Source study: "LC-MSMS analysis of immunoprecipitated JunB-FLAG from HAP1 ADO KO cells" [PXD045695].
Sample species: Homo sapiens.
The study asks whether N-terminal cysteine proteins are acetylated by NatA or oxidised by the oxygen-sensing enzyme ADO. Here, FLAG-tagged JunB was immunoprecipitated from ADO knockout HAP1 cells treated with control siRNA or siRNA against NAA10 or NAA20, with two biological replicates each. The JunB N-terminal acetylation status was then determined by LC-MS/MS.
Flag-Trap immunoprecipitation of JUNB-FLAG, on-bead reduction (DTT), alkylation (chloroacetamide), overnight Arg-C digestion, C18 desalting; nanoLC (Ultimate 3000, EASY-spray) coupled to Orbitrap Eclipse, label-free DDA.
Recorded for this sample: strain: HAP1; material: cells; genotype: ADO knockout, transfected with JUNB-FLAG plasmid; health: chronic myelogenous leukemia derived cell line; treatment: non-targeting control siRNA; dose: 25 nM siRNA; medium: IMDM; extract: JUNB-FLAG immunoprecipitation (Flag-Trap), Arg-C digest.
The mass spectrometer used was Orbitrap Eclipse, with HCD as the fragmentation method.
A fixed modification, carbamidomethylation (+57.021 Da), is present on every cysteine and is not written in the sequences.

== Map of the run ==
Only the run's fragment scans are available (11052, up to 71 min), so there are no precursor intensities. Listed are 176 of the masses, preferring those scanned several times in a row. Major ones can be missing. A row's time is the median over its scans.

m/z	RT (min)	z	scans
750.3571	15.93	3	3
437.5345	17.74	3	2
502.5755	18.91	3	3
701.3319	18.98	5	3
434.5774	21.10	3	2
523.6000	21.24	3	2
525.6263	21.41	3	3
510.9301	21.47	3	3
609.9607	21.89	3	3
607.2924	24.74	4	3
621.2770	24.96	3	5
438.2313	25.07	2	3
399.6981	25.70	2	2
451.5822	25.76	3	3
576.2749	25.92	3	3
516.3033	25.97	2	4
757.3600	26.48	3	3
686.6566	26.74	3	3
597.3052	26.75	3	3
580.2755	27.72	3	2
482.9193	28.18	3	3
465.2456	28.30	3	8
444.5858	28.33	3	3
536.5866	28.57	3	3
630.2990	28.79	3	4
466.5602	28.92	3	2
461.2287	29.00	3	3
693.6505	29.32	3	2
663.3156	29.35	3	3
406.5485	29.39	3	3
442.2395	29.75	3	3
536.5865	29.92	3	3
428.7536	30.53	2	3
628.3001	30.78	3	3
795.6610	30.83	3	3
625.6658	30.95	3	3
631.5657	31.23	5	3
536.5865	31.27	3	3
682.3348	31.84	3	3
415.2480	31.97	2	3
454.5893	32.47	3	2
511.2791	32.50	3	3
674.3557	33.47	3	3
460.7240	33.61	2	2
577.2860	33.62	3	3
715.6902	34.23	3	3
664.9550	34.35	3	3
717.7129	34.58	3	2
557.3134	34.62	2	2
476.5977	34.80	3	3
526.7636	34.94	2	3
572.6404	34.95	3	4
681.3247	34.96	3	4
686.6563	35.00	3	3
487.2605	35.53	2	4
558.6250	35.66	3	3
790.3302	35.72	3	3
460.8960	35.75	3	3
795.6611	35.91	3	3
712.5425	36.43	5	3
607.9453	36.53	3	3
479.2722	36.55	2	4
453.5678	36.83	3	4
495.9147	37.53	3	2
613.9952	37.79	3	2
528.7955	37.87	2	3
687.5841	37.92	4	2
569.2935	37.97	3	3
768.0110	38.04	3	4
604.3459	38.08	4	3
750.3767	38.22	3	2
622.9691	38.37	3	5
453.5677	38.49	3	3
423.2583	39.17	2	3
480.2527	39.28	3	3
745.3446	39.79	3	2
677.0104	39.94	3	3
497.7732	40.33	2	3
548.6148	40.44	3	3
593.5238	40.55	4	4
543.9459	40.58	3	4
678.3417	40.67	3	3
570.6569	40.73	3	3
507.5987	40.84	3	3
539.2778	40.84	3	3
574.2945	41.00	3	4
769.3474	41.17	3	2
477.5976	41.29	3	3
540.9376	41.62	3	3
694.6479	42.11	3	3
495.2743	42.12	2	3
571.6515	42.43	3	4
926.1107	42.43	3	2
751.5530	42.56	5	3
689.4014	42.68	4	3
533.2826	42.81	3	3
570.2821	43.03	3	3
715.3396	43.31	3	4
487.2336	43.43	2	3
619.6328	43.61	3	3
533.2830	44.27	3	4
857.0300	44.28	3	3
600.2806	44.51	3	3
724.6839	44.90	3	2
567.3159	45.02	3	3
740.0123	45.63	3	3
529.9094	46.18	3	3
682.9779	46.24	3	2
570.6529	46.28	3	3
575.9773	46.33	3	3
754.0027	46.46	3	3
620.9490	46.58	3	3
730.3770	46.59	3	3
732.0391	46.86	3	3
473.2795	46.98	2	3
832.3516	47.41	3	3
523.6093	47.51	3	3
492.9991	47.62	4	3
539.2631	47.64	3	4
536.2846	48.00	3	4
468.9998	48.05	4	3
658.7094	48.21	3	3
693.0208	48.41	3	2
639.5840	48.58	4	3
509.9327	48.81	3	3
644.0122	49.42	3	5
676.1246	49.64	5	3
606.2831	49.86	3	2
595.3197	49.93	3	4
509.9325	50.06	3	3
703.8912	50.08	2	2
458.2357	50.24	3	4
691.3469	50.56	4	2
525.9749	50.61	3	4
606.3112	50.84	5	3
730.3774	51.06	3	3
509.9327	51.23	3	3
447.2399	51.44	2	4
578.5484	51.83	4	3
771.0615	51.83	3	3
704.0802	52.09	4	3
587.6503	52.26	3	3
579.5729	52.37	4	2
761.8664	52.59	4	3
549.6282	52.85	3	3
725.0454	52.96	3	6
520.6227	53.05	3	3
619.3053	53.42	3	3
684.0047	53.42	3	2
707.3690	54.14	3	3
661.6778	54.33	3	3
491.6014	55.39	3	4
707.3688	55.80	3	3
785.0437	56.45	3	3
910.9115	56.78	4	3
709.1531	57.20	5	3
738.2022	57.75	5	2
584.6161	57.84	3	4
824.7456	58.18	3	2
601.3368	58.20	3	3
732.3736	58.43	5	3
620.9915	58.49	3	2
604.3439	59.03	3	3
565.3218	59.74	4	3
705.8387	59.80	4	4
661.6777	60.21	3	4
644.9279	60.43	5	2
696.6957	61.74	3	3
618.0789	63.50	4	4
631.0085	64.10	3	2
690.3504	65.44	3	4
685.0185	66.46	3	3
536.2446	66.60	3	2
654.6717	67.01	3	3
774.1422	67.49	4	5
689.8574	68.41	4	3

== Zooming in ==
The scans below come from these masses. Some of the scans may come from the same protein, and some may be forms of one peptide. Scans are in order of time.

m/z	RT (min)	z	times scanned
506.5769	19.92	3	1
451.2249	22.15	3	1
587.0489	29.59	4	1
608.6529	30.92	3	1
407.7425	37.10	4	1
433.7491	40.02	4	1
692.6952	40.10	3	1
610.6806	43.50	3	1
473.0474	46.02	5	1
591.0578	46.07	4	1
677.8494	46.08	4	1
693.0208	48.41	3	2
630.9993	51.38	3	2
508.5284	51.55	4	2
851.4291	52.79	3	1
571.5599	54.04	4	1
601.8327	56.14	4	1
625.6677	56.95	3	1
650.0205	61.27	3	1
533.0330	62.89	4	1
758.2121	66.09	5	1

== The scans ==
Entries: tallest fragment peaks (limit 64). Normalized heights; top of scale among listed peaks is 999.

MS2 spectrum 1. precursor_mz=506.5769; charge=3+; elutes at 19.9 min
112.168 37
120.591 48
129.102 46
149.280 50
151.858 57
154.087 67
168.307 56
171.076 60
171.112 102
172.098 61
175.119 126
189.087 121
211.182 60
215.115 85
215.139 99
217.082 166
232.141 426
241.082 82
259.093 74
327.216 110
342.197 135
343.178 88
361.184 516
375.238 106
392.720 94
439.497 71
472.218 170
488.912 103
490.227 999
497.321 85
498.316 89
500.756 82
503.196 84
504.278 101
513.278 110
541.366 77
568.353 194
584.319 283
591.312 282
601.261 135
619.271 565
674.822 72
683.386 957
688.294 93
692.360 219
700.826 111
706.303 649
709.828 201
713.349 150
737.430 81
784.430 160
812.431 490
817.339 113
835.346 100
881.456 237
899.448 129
Possible peptides:
- VARLGADESEEEGR, probability 0.99
Marked peaks: 175.119 y1 | 232.141 y2 | 361.184 y3 | 490.227 y4 | 619.271 y5 | 706.303 y6 | 835.346 y7 | 709.828 y13²⁺ | 171.112 b2 | 327.216 b3 | 497.321 b5 | 568.353 b6 | 683.386 b7 | 342.197 b7²⁺ | 812.431 b8 | 215.115 y2-NH3 | 343.178 y3-H2O | 472.218 y4-H2O | 601.261 y5-H2O | 688.294 y6-H2O | 817.339 y7-H2O | 700.826 y13-H2O²⁺ | 881.456 b9-H2O | 784.430 a8 | 189.087 internal ES-CO | 217.082 internal ES | 241.082 internal EE-H2O | 259.093 internal EE

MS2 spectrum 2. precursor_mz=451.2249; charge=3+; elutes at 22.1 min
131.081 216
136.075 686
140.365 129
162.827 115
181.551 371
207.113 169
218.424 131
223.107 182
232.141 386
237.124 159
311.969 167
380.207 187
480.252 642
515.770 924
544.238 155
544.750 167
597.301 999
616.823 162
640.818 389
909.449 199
Possible peptides:
- ASYAAEERIEGR, probability 0.99
Marked peaks: 232.141 y2 | 380.207 y6²⁺ | 480.252 y8²⁺ | 515.770 y9²⁺ | 597.301 y10²⁺ | 640.818 y11²⁺ | 131.081 a2 | 136.075 imm. Y

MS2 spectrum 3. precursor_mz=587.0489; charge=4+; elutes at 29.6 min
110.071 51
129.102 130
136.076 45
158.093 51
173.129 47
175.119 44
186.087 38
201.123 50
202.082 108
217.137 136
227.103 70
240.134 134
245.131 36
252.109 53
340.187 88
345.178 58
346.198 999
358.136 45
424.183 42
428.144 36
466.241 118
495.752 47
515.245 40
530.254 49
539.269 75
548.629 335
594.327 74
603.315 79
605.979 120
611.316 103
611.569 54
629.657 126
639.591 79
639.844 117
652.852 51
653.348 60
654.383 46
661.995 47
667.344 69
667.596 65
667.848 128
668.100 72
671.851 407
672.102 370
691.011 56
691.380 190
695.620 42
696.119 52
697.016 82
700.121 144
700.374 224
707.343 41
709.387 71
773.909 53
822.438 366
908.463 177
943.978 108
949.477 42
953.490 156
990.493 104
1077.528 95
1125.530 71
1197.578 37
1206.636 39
Possible peptides:
- GSLSNAGDPEIVKSPSDPKQYR, probability 0.99
Marked peaks: 175.119 y1 | 466.241 y3 | 594.327 y4 | 691.380 y5 | 346.198 y5²⁺ | 990.493 y8 | 495.752 y8²⁺ | 1077.528 y9 | 539.269 y9²⁺ | 603.315 y10²⁺ | 652.852 y11²⁺ | 709.387 y12²⁺ | 773.909 y13²⁺ | 822.438 y14²⁺ | 548.629 y14³⁺ | 908.463 y16²⁺ | 605.979 y16³⁺ | 943.978 y17²⁺ | 629.657 y17³⁺ | 345.178 b4 | 530.254 b6 | 158.093 y1-NH3 | 240.134 b3-H2O | 173.129 internal SL-CO | 186.087 internal NA | 201.123 internal SL | 202.082 internal SN | 227.103 internal PE | 340.187 internal PEI | 358.136 internal NAGD | 654.383 internal PEIVKS | 136.076 imm. Y | 653.348 y11²⁺ isotope

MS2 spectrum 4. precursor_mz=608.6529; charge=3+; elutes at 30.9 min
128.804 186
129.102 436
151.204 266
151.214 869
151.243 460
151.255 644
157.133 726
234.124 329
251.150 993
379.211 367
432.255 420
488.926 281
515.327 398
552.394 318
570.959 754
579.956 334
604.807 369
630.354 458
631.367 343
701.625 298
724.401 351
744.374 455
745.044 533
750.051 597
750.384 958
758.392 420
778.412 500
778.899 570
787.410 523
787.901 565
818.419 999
Possible peptides:
- LHQIKQEEGMDLINR, probability 0.90
Marked peaks: 515.327 y4 | 630.354 y5 | 818.419 y7 | 787.410 y13²⁺ | 570.959 y14³⁺ | 251.150 b2 | 379.211 b3 | 744.374 y6-NH3 | 778.412 y13-H2O²⁺ | 778.899 y13-NH3²⁺

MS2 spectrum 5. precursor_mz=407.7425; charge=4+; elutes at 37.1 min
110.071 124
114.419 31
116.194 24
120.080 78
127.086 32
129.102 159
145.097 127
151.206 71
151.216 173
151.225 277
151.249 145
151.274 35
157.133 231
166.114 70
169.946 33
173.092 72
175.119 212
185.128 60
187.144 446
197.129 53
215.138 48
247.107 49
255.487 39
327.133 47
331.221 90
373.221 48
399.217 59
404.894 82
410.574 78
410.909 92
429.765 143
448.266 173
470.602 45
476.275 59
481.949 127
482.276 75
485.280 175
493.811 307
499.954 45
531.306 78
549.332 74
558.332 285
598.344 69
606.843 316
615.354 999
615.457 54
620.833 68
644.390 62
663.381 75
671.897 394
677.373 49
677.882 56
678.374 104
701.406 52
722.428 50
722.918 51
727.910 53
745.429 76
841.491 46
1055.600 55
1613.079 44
Possible peptides:
- LATLNEKLTALERR, probability 0.99
Marked peaks: 175.119 y1 | 331.221 y2 | 166.114 y2²⁺ | 644.390 y5 | 745.429 y6 | 373.221 y6²⁺ | 429.765 y7²⁺ | 493.811 y8²⁺ | 558.332 y9²⁺ | 615.354 y10²⁺ | 410.574 y10³⁺ | 671.897 y11²⁺ | 448.266 y11³⁺ | 722.428 y12²⁺ | 481.949 y12³⁺ | 185.128 b2 | 1055.600 b10 | 485.280 b13³⁺ | 841.491 y7-NH3 | 549.332 y9-H2O²⁺ | 606.843 y10-NH3²⁺ | 663.381 y11-NH3²⁺ | 157.133 a2 | 145.097 internal AT-CO | 173.092 internal AT | 187.144 internal TL-CO | 197.129 internal TL-H2O | 215.138 internal TL | 410.909 y10³⁺ isotope

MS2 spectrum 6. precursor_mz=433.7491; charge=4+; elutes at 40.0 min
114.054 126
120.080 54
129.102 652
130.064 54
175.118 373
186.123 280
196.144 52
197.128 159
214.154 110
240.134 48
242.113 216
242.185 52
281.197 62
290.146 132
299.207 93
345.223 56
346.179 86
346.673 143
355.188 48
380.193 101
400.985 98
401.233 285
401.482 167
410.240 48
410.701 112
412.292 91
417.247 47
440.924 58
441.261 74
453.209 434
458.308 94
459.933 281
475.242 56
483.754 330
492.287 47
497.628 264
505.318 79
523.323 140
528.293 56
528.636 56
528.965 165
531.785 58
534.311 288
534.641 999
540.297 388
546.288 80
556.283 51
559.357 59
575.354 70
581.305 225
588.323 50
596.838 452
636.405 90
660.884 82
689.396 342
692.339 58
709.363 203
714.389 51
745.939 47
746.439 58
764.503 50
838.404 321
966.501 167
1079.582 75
Possible peptides:
- (ac)-AQLGKLLKEQKYDR, probability 0.99
Marked peaks: 175.118 y1 | 290.146 y2 | 453.209 y3 | 581.305 y4 | 709.363 y5 | 355.188 y5²⁺ | 838.404 y6 | 966.501 y7 | 483.754 y7²⁺ | 1079.582 y8 | 540.297 y8²⁺ | 596.838 y9²⁺ | 660.884 y10²⁺ | 440.924 y10³⁺ | 689.396 y11²⁺ | 459.933 y11³⁺ | 745.939 y12²⁺ | 497.628 y12³⁺ | 114.054 b1 | 242.113 b2 | 692.339 y5-NH3 | 346.179 y5-H2O²⁺ | 346.673 y5-NH3²⁺ | 410.701 y6-H2O²⁺ | 475.242 y7-NH3²⁺ | 531.785 y8-NH3²⁺ | 588.323 y9-NH3²⁺ | 186.123 internal GK | 242.185 internal KL | 299.207 internal LGK | 412.292 internal LGKL | 441.261 y10³⁺ isotope | 746.439 y12²⁺ isotope

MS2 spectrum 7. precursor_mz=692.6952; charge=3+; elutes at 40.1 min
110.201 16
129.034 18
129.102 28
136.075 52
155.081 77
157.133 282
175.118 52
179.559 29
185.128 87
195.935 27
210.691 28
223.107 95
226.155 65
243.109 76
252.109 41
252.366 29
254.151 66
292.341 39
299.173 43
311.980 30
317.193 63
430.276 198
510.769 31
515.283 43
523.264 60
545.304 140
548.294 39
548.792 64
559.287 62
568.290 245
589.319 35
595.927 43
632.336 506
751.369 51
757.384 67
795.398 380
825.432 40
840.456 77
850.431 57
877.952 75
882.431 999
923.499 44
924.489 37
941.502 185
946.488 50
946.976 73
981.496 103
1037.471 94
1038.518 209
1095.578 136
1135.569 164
Possible peptides:
- AINQKLGDTPGVSYSDIAAR, probability 0.99
Marked peaks: 175.118 y1 | 317.193 y3 | 430.276 y4 | 545.304 y5 | 632.336 y6 | 795.398 y7 | 882.431 y8 | 981.496 y9 | 1038.518 y10 | 1135.569 y11 | 568.290 y11²⁺ | 825.432 y16²⁺ | 185.128 b2 | 299.173 b3 | 840.456 b8 | 941.502 b9 | 1095.578 b11 | 548.294 b11²⁺ | 559.287 y11-H2O²⁺ | 923.499 b9-H2O | 589.319 b12-NH3²⁺ | 757.384 b15-H2O²⁺ | 157.133 a2 | 155.081 internal PG | 243.109 internal NQ | 254.151 internal PGV | 136.075 imm. Y

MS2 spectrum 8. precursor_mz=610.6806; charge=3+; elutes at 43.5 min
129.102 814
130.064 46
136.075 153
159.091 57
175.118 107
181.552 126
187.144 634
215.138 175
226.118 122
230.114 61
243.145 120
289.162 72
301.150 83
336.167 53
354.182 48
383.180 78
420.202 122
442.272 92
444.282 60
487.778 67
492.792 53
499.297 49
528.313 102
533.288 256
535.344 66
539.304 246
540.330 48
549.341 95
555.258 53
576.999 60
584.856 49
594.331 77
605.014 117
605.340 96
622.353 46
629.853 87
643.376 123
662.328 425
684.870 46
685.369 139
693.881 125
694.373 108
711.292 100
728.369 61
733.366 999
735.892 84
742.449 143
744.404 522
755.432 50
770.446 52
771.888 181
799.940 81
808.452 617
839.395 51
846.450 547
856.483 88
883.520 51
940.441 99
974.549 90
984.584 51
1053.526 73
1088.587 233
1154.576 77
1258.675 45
Possible peptides:
- TLKTQAVNKLAEIMNR, probability 0.99
Marked peaks: 175.118 y1 | 289.162 y2 | 420.202 y3 | 533.288 y4 | 662.328 y5 | 733.366 y6 | 846.450 y7 | 974.549 y8 | 487.778 y8²⁺ | 1088.587 y9 | 594.331 y10²⁺ | 629.853 y11²⁺ | 693.881 y12²⁺ | 744.404 y13²⁺ | 808.452 y14²⁺ | 539.304 y14³⁺ | 576.999 y15³⁺ | 215.138 b2 | 444.282 b4 | 643.376 b6 | 742.449 b7 | 856.483 b8 | 984.584 b9 | 492.792 b9²⁺ | 549.341 b10²⁺ | 584.856 b11²⁺ | 684.870 y12-H2O²⁺ | 685.369 y12-NH3²⁺ | 735.892 y13-NH3²⁺ | 799.940 y14-NH3²⁺ | 540.330 b10-H2O²⁺ | 187.144 a2 | 230.114 internal TQ | 243.145 internal NK | 301.150 internal TQA

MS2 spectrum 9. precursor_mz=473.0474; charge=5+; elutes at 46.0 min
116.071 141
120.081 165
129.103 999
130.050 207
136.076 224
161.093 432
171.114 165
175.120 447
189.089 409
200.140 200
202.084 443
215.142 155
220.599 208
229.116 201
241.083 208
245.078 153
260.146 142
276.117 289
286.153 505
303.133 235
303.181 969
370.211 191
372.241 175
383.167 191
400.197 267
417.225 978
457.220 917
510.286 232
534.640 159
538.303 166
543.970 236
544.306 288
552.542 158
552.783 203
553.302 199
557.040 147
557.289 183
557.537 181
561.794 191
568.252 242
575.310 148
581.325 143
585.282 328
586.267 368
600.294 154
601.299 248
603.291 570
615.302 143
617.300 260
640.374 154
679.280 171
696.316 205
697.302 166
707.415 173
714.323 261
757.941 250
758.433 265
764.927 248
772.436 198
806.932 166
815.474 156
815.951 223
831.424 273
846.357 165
Possible peptides:
- TSNIKLDKIMKELDEEGNQR, probability 0.90
Marked peaks: 175.120 y1 | 303.181 y2 | 417.225 y3 | 603.291 y5 | 189.089 b2 | 303.133 b3 | 772.436 b7 | 757.941 b13²⁺ | 543.970 b14³⁺ | 286.153 y2-NH3 | 400.197 y3-NH3 | 457.220 y4-NH3 | 229.116 y4-NH3²⁺ | 585.282 y5-H2O | 586.267 y5-NH3 | 714.323 y6-H2O | 600.294 y10-H2O²⁺ | 640.374 b6-NH3 | 806.932 b14-NH3²⁺ | 161.093 a2 | 202.084 internal SN | 245.078 internal DE | 260.146 internal MK | 544.306 b14³⁺ isotope

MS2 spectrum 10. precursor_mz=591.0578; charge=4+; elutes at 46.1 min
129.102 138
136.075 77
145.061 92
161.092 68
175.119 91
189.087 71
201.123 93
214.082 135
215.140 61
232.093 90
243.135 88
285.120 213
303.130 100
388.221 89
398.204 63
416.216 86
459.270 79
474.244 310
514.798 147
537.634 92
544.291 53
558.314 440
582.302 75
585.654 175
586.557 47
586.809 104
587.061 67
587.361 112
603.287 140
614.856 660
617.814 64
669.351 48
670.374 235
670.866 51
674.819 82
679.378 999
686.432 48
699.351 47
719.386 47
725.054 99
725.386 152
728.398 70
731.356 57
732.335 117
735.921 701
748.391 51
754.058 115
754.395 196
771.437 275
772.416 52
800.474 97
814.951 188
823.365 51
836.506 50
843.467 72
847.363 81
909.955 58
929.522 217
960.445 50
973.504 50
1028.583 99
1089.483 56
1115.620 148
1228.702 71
Same neutral mass as scan 9, in a different charge state and at about the same time. The peaks in common include that scan's b2, b3, y1 and y5.
Possible peptides:
- TSNIKLDKIMKELDEEGNQR, probability 0.99
Marked peaks: 175.119 y1 | 474.244 y4 | 603.287 y5 | 732.335 y6 | 847.363 y7 | 960.445 y8 | 1089.483 y9 | 674.819 y11²⁺ | 731.356 y12²⁺ | 973.504 y16²⁺ | 725.054 y18³⁺ | 754.058 y19³⁺ | 189.087 b2 | 303.130 b3 | 416.216 b4 | 772.416 b7 | 285.120 b3-H2O | 398.204 b4-H2O | 161.092 a2 | 388.221 a4 | 586.557 precursor-H2O⁴⁺ | 586.809 precursor-NH3⁴⁺ | 587.061 precursor-NH3⁴⁺ isotope | 725.386 y18³⁺ isotope | 754.395 y19³⁺ isotope

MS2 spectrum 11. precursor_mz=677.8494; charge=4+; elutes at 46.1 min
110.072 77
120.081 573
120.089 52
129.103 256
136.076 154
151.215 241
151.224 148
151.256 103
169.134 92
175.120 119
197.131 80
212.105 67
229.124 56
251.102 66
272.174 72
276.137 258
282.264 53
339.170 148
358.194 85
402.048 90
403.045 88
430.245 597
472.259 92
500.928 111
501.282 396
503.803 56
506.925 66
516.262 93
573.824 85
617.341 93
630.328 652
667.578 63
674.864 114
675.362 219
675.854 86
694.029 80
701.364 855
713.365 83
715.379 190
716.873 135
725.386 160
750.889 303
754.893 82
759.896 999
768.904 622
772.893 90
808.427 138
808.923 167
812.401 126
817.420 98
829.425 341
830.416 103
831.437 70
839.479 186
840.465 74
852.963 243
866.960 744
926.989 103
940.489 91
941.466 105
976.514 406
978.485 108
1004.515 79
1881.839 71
Possible peptides:
- RSNSAPLIHGLSDTSPVFQAEAPSAR, probability 0.99
Marked peaks: 175.120 y1 | 430.245 y4 | 501.282 y5 | 630.328 y6 | 701.364 y7 | 829.425 y8 | 516.262 b5 | 839.479 b8 | 976.514 b9 | 573.824 b11²⁺ | 617.341 b12²⁺ | 674.864 b13²⁺ | 725.386 b14²⁺ | 768.904 b15²⁺ | 817.420 b16²⁺ | 866.960 b17²⁺ | 940.489 b18²⁺ | 1004.515 b19²⁺ | 812.401 y8-NH3 | 716.873 b14-NH3²⁺ | 759.896 b15-H2O²⁺ | 808.427 b16-H2O²⁺ | 808.923 b16-NH3²⁺ | 169.134 internal PV-CO | 197.131 internal PV | 276.137 internal FQ | 472.259 internal PVFQ | 110.072 imm. H | 120.081 imm. F

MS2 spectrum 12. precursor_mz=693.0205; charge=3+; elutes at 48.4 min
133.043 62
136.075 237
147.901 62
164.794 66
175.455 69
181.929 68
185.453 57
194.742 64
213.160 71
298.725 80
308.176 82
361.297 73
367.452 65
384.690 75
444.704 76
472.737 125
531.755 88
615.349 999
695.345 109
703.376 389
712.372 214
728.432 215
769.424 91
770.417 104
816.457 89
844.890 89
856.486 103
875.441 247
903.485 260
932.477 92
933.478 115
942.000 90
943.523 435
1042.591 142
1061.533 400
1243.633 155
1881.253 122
Possible peptides:
- QQRDLAYCVSQLPLTER, probability 0.90
Marked peaks: 615.349 y5 | 308.176 y5²⁺ | 728.432 y6 | 856.486 y7 | 943.523 y8 | 1042.591 y9 | 712.372 b6 | 875.441 b7 | 695.345 b6-NH3 | 133.043 imm. C(cam) | 136.075 imm. Y

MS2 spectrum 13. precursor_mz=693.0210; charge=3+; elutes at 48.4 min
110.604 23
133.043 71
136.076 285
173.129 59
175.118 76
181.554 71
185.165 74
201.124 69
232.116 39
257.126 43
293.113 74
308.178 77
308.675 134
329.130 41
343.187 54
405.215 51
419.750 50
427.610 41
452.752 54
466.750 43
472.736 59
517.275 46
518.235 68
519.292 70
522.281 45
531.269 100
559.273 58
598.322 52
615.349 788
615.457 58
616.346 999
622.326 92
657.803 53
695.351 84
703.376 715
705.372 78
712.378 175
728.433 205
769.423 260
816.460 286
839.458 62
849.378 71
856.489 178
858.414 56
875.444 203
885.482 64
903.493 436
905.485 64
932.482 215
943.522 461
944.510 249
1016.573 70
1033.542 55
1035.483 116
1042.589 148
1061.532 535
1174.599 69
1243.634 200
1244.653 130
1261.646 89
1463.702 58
The same precursor as scan 12 and at about the same time. The peaks in common include scan 12's b6, b7, y5, y5²⁺, y6, y7, y8 and y9.
Possible peptides:
- QQRDLAYCVSQLPLTER, probability 0.99
Marked peaks: 175.118 y1 | 405.215 y3 | 615.349 y5 | 308.178 y5²⁺ | 728.433 y6 | 856.489 y7 | 943.522 y8 | 1042.589 y9 | 257.126 b2 | 712.378 b6 | 875.444 b7 | 1035.483 b8 | 518.235 b8²⁺ | 598.322 y5-NH3 | 839.458 y7-NH3 | 419.750 y7-H2O²⁺ | 695.351 b6-NH3 | 858.414 b7-NH3 | 133.043 imm. C(cam) | 136.076 imm. Y

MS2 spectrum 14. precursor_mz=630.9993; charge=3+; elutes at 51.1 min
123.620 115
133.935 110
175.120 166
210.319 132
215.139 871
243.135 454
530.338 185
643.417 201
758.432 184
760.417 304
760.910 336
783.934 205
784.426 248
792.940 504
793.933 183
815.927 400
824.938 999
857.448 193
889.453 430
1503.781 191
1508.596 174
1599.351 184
Possible peptides:
- LEEANSM(ox)LTKDIEILR, probability 0.90
Marked peaks: 175.120 y1 | 530.338 y4 | 643.417 y5 | 758.432 y6 | 760.417 y13²⁺ | 824.938 y14²⁺ | 889.453 y15²⁺ | 243.135 b2 | 792.940 y14-CH4SO²⁺ | 815.927 y14-H2O²⁺ | 215.139 a2

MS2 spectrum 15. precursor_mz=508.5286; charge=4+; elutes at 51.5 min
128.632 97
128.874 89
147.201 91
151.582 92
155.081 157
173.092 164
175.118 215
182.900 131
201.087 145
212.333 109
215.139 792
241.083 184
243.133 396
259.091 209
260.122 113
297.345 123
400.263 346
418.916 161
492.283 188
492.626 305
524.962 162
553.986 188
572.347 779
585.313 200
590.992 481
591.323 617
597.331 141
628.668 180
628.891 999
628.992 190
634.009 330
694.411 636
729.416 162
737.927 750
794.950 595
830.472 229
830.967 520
Against scan 14, this peptide measures about 140.11 Da heavier. Recurring here: that scan's b2 and y1. Moved by the same mass, divided by the ion's charge: that scan's y13²⁺ to 830.472 (y14²⁺ here).
Possible peptides:
- LEEANSMLTKDIEILRR, probability 0.99
Marked peaks: 175.118 y1 | 400.263 y6²⁺ | 572.347 y9²⁺ | 628.891 y10²⁺ | 694.411 y11²⁺ | 737.927 y12²⁺ | 492.283 y12³⁺ | 794.950 y13²⁺ | 830.472 y14²⁺ | 553.986 y14³⁺ | 243.133 b2 | 729.416 y12-NH3²⁺ | 215.139 a2 | 173.092 internal EA-CO | 201.087 internal EA | 241.083 internal EE-H2O | 259.091 internal EE

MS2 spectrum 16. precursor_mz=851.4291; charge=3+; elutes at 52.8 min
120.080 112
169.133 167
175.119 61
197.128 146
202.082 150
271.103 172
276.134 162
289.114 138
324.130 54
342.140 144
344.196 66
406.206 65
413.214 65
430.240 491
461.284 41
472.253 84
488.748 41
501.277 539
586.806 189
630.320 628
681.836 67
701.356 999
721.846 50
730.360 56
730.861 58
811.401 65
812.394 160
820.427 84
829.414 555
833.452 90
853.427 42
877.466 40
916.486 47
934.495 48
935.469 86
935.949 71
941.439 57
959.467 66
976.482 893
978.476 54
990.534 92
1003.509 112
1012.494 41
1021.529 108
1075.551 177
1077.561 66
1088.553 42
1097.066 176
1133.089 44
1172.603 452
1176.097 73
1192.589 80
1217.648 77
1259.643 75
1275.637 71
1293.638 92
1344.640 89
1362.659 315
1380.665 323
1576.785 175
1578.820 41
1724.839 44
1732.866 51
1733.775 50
Against scan 11, the neutral mass is about 156.10 Da lighter. Shared peaks include that scan's y1, y4, y5, y6, y7 and y8. Shifted by that mass: that scan's b9 to 820.427 (b8 here).
Possible peptides:
- SNSAPLIHGLSDTSPVFQAEAPSAR, probability 0.99
Marked peaks: 175.119 y1 | 430.240 y4 | 501.277 y5 | 630.320 y6 | 701.356 y7 | 829.414 y8 | 976.482 y9 | 488.748 y9²⁺ | 1075.551 y10 | 1172.603 y11 | 586.806 y11²⁺ | 1259.643 y12 | 1097.066 y21²⁺ | 1176.097 y23²⁺ | 202.082 b2 | 289.114 b3 | 820.427 b8 | 990.534 b10 | 1077.561 b11 | 1192.589 b12 | 1293.638 b13 | 1380.665 b14 | 1576.785 b16 | 413.214 y4-NH3 | 811.401 y8-H2O | 812.394 y8-NH3 | 406.206 y8-H2O²⁺ | 1088.553 y21-NH3²⁺ | 271.103 b3-H2O | 342.140 b4-H2O | 1275.637 b13-H2O | 1362.659 b14-H2O | 681.836 b14-H2O²⁺ | 730.360 b15-H2O²⁺ | 853.427 b17-H2O²⁺ | 169.133 internal PV-CO | 197.128 internal PV | 276.134 internal FQ | 344.196 internal PVF | 461.284 internal PLIH | 472.253 internal PVFQ | 120.080 imm. F | 730.861 b15-H2O²⁺ isotope

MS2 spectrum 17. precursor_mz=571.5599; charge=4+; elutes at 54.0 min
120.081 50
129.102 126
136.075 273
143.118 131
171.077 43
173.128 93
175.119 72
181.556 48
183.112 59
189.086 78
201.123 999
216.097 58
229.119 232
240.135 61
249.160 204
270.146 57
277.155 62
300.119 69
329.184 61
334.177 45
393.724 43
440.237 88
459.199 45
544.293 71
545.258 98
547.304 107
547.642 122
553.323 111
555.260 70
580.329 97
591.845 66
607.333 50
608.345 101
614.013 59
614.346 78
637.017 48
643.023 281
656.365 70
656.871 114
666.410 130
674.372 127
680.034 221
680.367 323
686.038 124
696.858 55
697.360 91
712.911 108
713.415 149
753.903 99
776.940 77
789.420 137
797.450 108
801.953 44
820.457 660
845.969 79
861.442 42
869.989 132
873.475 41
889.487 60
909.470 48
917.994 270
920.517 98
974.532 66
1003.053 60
Possible peptides:
- NLESTVSQIEKEKMLLQHR, probability 0.99
Marked peaks: 175.119 y1 | 440.237 y3 | 553.323 y4 | 666.410 y5 | 797.450 y6 | 591.845 y9²⁺ | 656.365 y10²⁺ | 712.911 y11²⁺ | 776.940 y12²⁺ | 820.457 y13²⁺ | 547.304 y13³⁺ | 869.989 y14²⁺ | 580.329 y14³⁺ | 920.517 y15²⁺ | 614.013 y15³⁺ | 643.023 y16³⁺ | 686.038 y17³⁺ | 545.258 b5 | 329.184 a3 | 547.642 y13³⁺ isotope | 614.346 y15³⁺ isotope | 713.415 y11²⁺ isotope

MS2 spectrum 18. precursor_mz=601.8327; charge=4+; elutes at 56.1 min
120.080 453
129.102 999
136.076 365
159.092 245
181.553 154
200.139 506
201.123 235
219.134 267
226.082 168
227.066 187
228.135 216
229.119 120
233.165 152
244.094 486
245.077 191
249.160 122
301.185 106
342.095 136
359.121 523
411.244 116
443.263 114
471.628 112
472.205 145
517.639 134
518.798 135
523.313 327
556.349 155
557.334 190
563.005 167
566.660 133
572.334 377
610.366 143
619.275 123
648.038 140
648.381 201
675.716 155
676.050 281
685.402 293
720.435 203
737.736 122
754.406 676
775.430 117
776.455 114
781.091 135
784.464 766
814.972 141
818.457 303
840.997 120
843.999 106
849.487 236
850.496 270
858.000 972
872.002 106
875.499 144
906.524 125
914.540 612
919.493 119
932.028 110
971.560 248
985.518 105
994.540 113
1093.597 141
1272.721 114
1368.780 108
Possible peptides:
- AKTAALEKSKLNLAQFLNEDLS, probability 0.90
Marked peaks: 219.134 y2 | 200.139 b2 | 301.185 b3 | 443.263 b5 | 556.349 b6 | 720.435 b14²⁺ | 784.464 b15²⁺ | 523.313 b15³⁺ | 858.000 b16²⁺ | 572.334 b16³⁺ | 914.540 b17²⁺ | 971.560 b18²⁺ | 648.038 b18³⁺ | 1093.597 b20²⁺ | 201.123 y2-H2O | 849.487 b16-NH3²⁺ | 359.121 internal NED | 472.205 internal LNED | 120.080 imm. F

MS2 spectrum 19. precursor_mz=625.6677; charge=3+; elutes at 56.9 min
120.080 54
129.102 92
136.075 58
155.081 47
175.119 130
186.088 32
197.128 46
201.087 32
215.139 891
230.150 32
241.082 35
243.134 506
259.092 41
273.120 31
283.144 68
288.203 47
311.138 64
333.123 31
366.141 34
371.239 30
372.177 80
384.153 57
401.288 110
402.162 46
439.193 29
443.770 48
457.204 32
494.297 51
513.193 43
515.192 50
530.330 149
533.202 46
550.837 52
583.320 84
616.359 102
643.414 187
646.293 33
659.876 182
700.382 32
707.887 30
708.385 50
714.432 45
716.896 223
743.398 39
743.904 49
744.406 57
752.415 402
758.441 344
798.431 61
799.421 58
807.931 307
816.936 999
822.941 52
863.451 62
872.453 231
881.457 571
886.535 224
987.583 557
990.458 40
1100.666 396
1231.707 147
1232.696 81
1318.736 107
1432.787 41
Compared with scan 14, the neutral mass is about 15.99 Da lighter. Shared peaks include scan 14's b2, y1, y4, y5 and y6. Shifted by that mass, divided by the ion's charge: scan 14's y13²⁺ to 752.415, y14²⁺ to 816.936, y15²⁺ to 881.457.
Possible peptides:
- LEEANSMLTKDIEILR, probability 0.99
Marked peaks: 175.119 y1 | 288.203 y2 | 401.288 y3 | 530.330 y4 | 643.414 y5 | 758.441 y6 | 886.535 y7 | 443.770 y7²⁺ | 987.583 y8 | 494.297 y8²⁺ | 1100.666 y9 | 550.837 y9²⁺ | 1231.707 y10 | 616.359 y10²⁺ | 1318.736 y11 | 659.876 y11²⁺ | 1432.787 y12 | 716.896 y12²⁺ | 752.415 y13²⁺ | 816.936 y14²⁺ | 881.457 y15²⁺ | 243.134 b2 | 372.177 b3 | 707.887 y12-H2O²⁺ | 708.385 y12-NH3²⁺ | 743.904 y13-NH3²⁺ | 807.931 y14-H2O²⁺ | 872.453 y15-H2O²⁺ | 215.139 a2 | 186.088 internal AN | 201.087 internal EA | 230.150 internal TK | 241.082 internal EE-H2O | 259.092 internal EE | 273.120 internal ANS | 333.123 internal NSM | 402.162 internal EANS | 744.406 y13-NH3²⁺ isotope

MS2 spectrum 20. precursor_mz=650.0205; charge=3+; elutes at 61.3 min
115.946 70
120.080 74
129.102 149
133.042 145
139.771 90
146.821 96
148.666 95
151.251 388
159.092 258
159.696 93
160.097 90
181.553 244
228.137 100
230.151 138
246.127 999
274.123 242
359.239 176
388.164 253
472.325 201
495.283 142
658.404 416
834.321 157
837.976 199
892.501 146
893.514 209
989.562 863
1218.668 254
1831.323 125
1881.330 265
Possible peptides:
- CINITKQTPSFWILAR, probability 0.99
Marked peaks: 359.239 y3 | 472.325 y4 | 658.404 y5 | 892.501 y7 | 989.562 y8 | 495.283 y8²⁺ | 1218.668 y10 | 837.976 y14²⁺ | 274.123 b2 | 388.164 b3 | 133.042 a1 | 246.127 a2 | 230.151 internal TK | 120.080 imm. F | 159.092 imm. W

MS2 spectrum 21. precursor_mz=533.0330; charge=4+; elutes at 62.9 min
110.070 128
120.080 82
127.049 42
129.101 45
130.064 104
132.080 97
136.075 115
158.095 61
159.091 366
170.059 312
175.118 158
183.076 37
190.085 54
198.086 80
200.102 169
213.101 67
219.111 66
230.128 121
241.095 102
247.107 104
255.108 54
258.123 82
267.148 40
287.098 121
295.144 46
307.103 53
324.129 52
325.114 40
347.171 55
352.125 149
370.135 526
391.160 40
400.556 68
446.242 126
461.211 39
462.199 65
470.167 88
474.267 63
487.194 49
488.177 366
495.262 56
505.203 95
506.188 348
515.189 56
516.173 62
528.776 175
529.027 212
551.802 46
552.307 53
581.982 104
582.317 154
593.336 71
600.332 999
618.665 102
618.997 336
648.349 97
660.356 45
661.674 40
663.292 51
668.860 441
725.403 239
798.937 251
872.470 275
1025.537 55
Possible peptides:
- WAQFFIHPLMIRDAIDR, probability 0.99
Marked peaks: 175.118 y1 | 474.267 y4 | 495.262 y8²⁺ | 551.802 y9²⁺ | 600.332 y10²⁺ | 400.556 y10³⁺ | 668.860 y11²⁺ | 446.242 y11³⁺ | 725.403 y12²⁺ | 798.937 y13²⁺ | 872.470 y14²⁺ | 581.982 y14³⁺ | 648.349 y16³⁺ | 258.123 b2 | 663.292 b5-NH3 | 230.128 a2 | 528.776 precursor-NH3⁴⁺ | 200.102 internal AQ | 267.148 internal FF-CO | 295.144 internal FF | 347.171 internal AQF | 110.070 imm. H | 120.080 imm. F | 159.091 imm. W | 529.027 precursor-NH3⁴⁺ isotope | 552.307 y9²⁺ isotope | 582.317 y14³⁺ isotope

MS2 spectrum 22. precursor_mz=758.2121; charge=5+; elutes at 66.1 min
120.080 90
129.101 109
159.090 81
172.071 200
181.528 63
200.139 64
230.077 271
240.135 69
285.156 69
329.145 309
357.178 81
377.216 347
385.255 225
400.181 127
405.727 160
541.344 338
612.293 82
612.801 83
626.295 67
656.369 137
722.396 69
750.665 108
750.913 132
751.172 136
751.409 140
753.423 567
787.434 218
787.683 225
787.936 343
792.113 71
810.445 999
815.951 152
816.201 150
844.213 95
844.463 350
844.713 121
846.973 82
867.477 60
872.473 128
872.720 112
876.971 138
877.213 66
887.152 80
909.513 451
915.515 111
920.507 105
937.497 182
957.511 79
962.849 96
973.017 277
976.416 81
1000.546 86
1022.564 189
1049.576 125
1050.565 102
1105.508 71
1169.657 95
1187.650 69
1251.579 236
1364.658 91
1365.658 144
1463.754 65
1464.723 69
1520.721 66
Possible peptides:
- GNLENLFLQCPKPTLQQISHIAQQLGLEKDVVR, probability 0.60
- another sequence or form, probability 0.40
Marked peaks: 915.515 y8 | 846.973 y15²⁺ | 962.849 y25³⁺ | 1000.546 y26³⁺ | 1049.576 y27³⁺ | 172.071 b2 | 285.156 b3 | 1022.564 y18-H2O²⁺ | 120.080 imm. F
Probable co-eluting peptide: NDVAWNFEKFLVGPDGVPLR (3+, m/z 758.40): 230.077 b2 | 329.145 b3 | 385.255 y3 | 400.181 b4 | 541.344 y5 | 656.369 y6 | 753.423 y7 | 810.445 y8 | 909.513 y9 | 976.416 b8 | 1169.657 y11 | 1251.579 b10 | 1364.658 b11

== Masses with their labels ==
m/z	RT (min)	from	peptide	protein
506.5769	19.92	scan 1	VARLGADESEEEGR	NRDC
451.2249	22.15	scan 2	ASYAAEERIEGR	VPS16
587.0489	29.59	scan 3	GSLSNAGDPEIVKSPSDPKQYR	NRDC
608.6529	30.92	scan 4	LHQIKQEEGMDLINR	PABIR1
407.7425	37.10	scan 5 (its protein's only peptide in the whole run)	LATLNEKLTALERR	BRK1 (rests on one peptide)
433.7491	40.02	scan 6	(ac)-AQLGKLLKEQKYDR	NAE1
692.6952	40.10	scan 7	AINQKLGDTPGVSYSDIAAR	VPS16
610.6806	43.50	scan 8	TLKTQAVNKLAEIMNR	ROCK1 (or a close relative)
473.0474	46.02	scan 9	TSNIKLDKIMKELDEEGNQR	ROCK1
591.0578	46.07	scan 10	TSNIKLDKIMKELDEEGNQR	ROCK1
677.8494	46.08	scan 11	RSNSAPLIHGLSDTSPVFQAEAPSAR	PABIR1
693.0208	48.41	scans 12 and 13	QQRDLAYCVSQLPLTER	NCAPD2
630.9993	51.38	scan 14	LEEANSM(ox)LTKDIEILR	ROCK1
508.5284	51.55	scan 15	LEEANSMLTKDIEILRR	ROCK1
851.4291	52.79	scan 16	SNSAPLIHGLSDTSPVFQAEAPSAR	PABIR1
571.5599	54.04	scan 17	NLESTVSQIEKEKMLLQHR	ROCK1
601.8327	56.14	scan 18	AKTAALEKSKLNLAQFLNEDLS	NCAPG
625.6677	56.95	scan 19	LEEANSMLTKDIEILR	ROCK1
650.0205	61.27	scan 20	CINITKQTPSFWILAR	NAE1
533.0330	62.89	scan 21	WAQFFIHPLMIRDAIDR	NRDC
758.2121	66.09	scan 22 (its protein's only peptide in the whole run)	GNLENLFLQCPKPTLQQISHIAQQLGLEKDVVR (uncertain)	POU5F1, if the peptide is right (rests on one peptide)

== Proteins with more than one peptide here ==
- Scans 1, 3 and 21: 3 peptides of Nardilysin (NRDC, O43847). These scans cover residues 78-91, 93-114 and 290-306 of its 1151 residues.
- Scans 2 and 7: 2 peptides of Vacuolar protein sorting-associated protein 16 homolog (VPS16, Q9H269). These scans cover residues 506-525 and 636-647 of its 839 residues.
- Scans 4, 11 and 16: 3 peptides of PPP2R1A-PPP2R2A-interacting phosphatase regulator 1 (PABIR1, Q96E09). These scans cover residues 34-59 and 85-99 of its 287 residues.
- Scans 6 and 20: 2 peptides of NEDD8-activating enzyme E1 regulatory subunit (NAE1, Q13564). These scans cover residues 2-15 and 294-309 of its 534 residues.
- Scans 8, 9, 10, 14, 15, 17 and 19: 5 peptides of Rho-associated protein kinase 1 (ROCK1, Q13464). These scans cover residues 455-474, 476-494, 941-957 and 997-1012 of its 1354 residues. 1 of the peptides could also come from a close relative.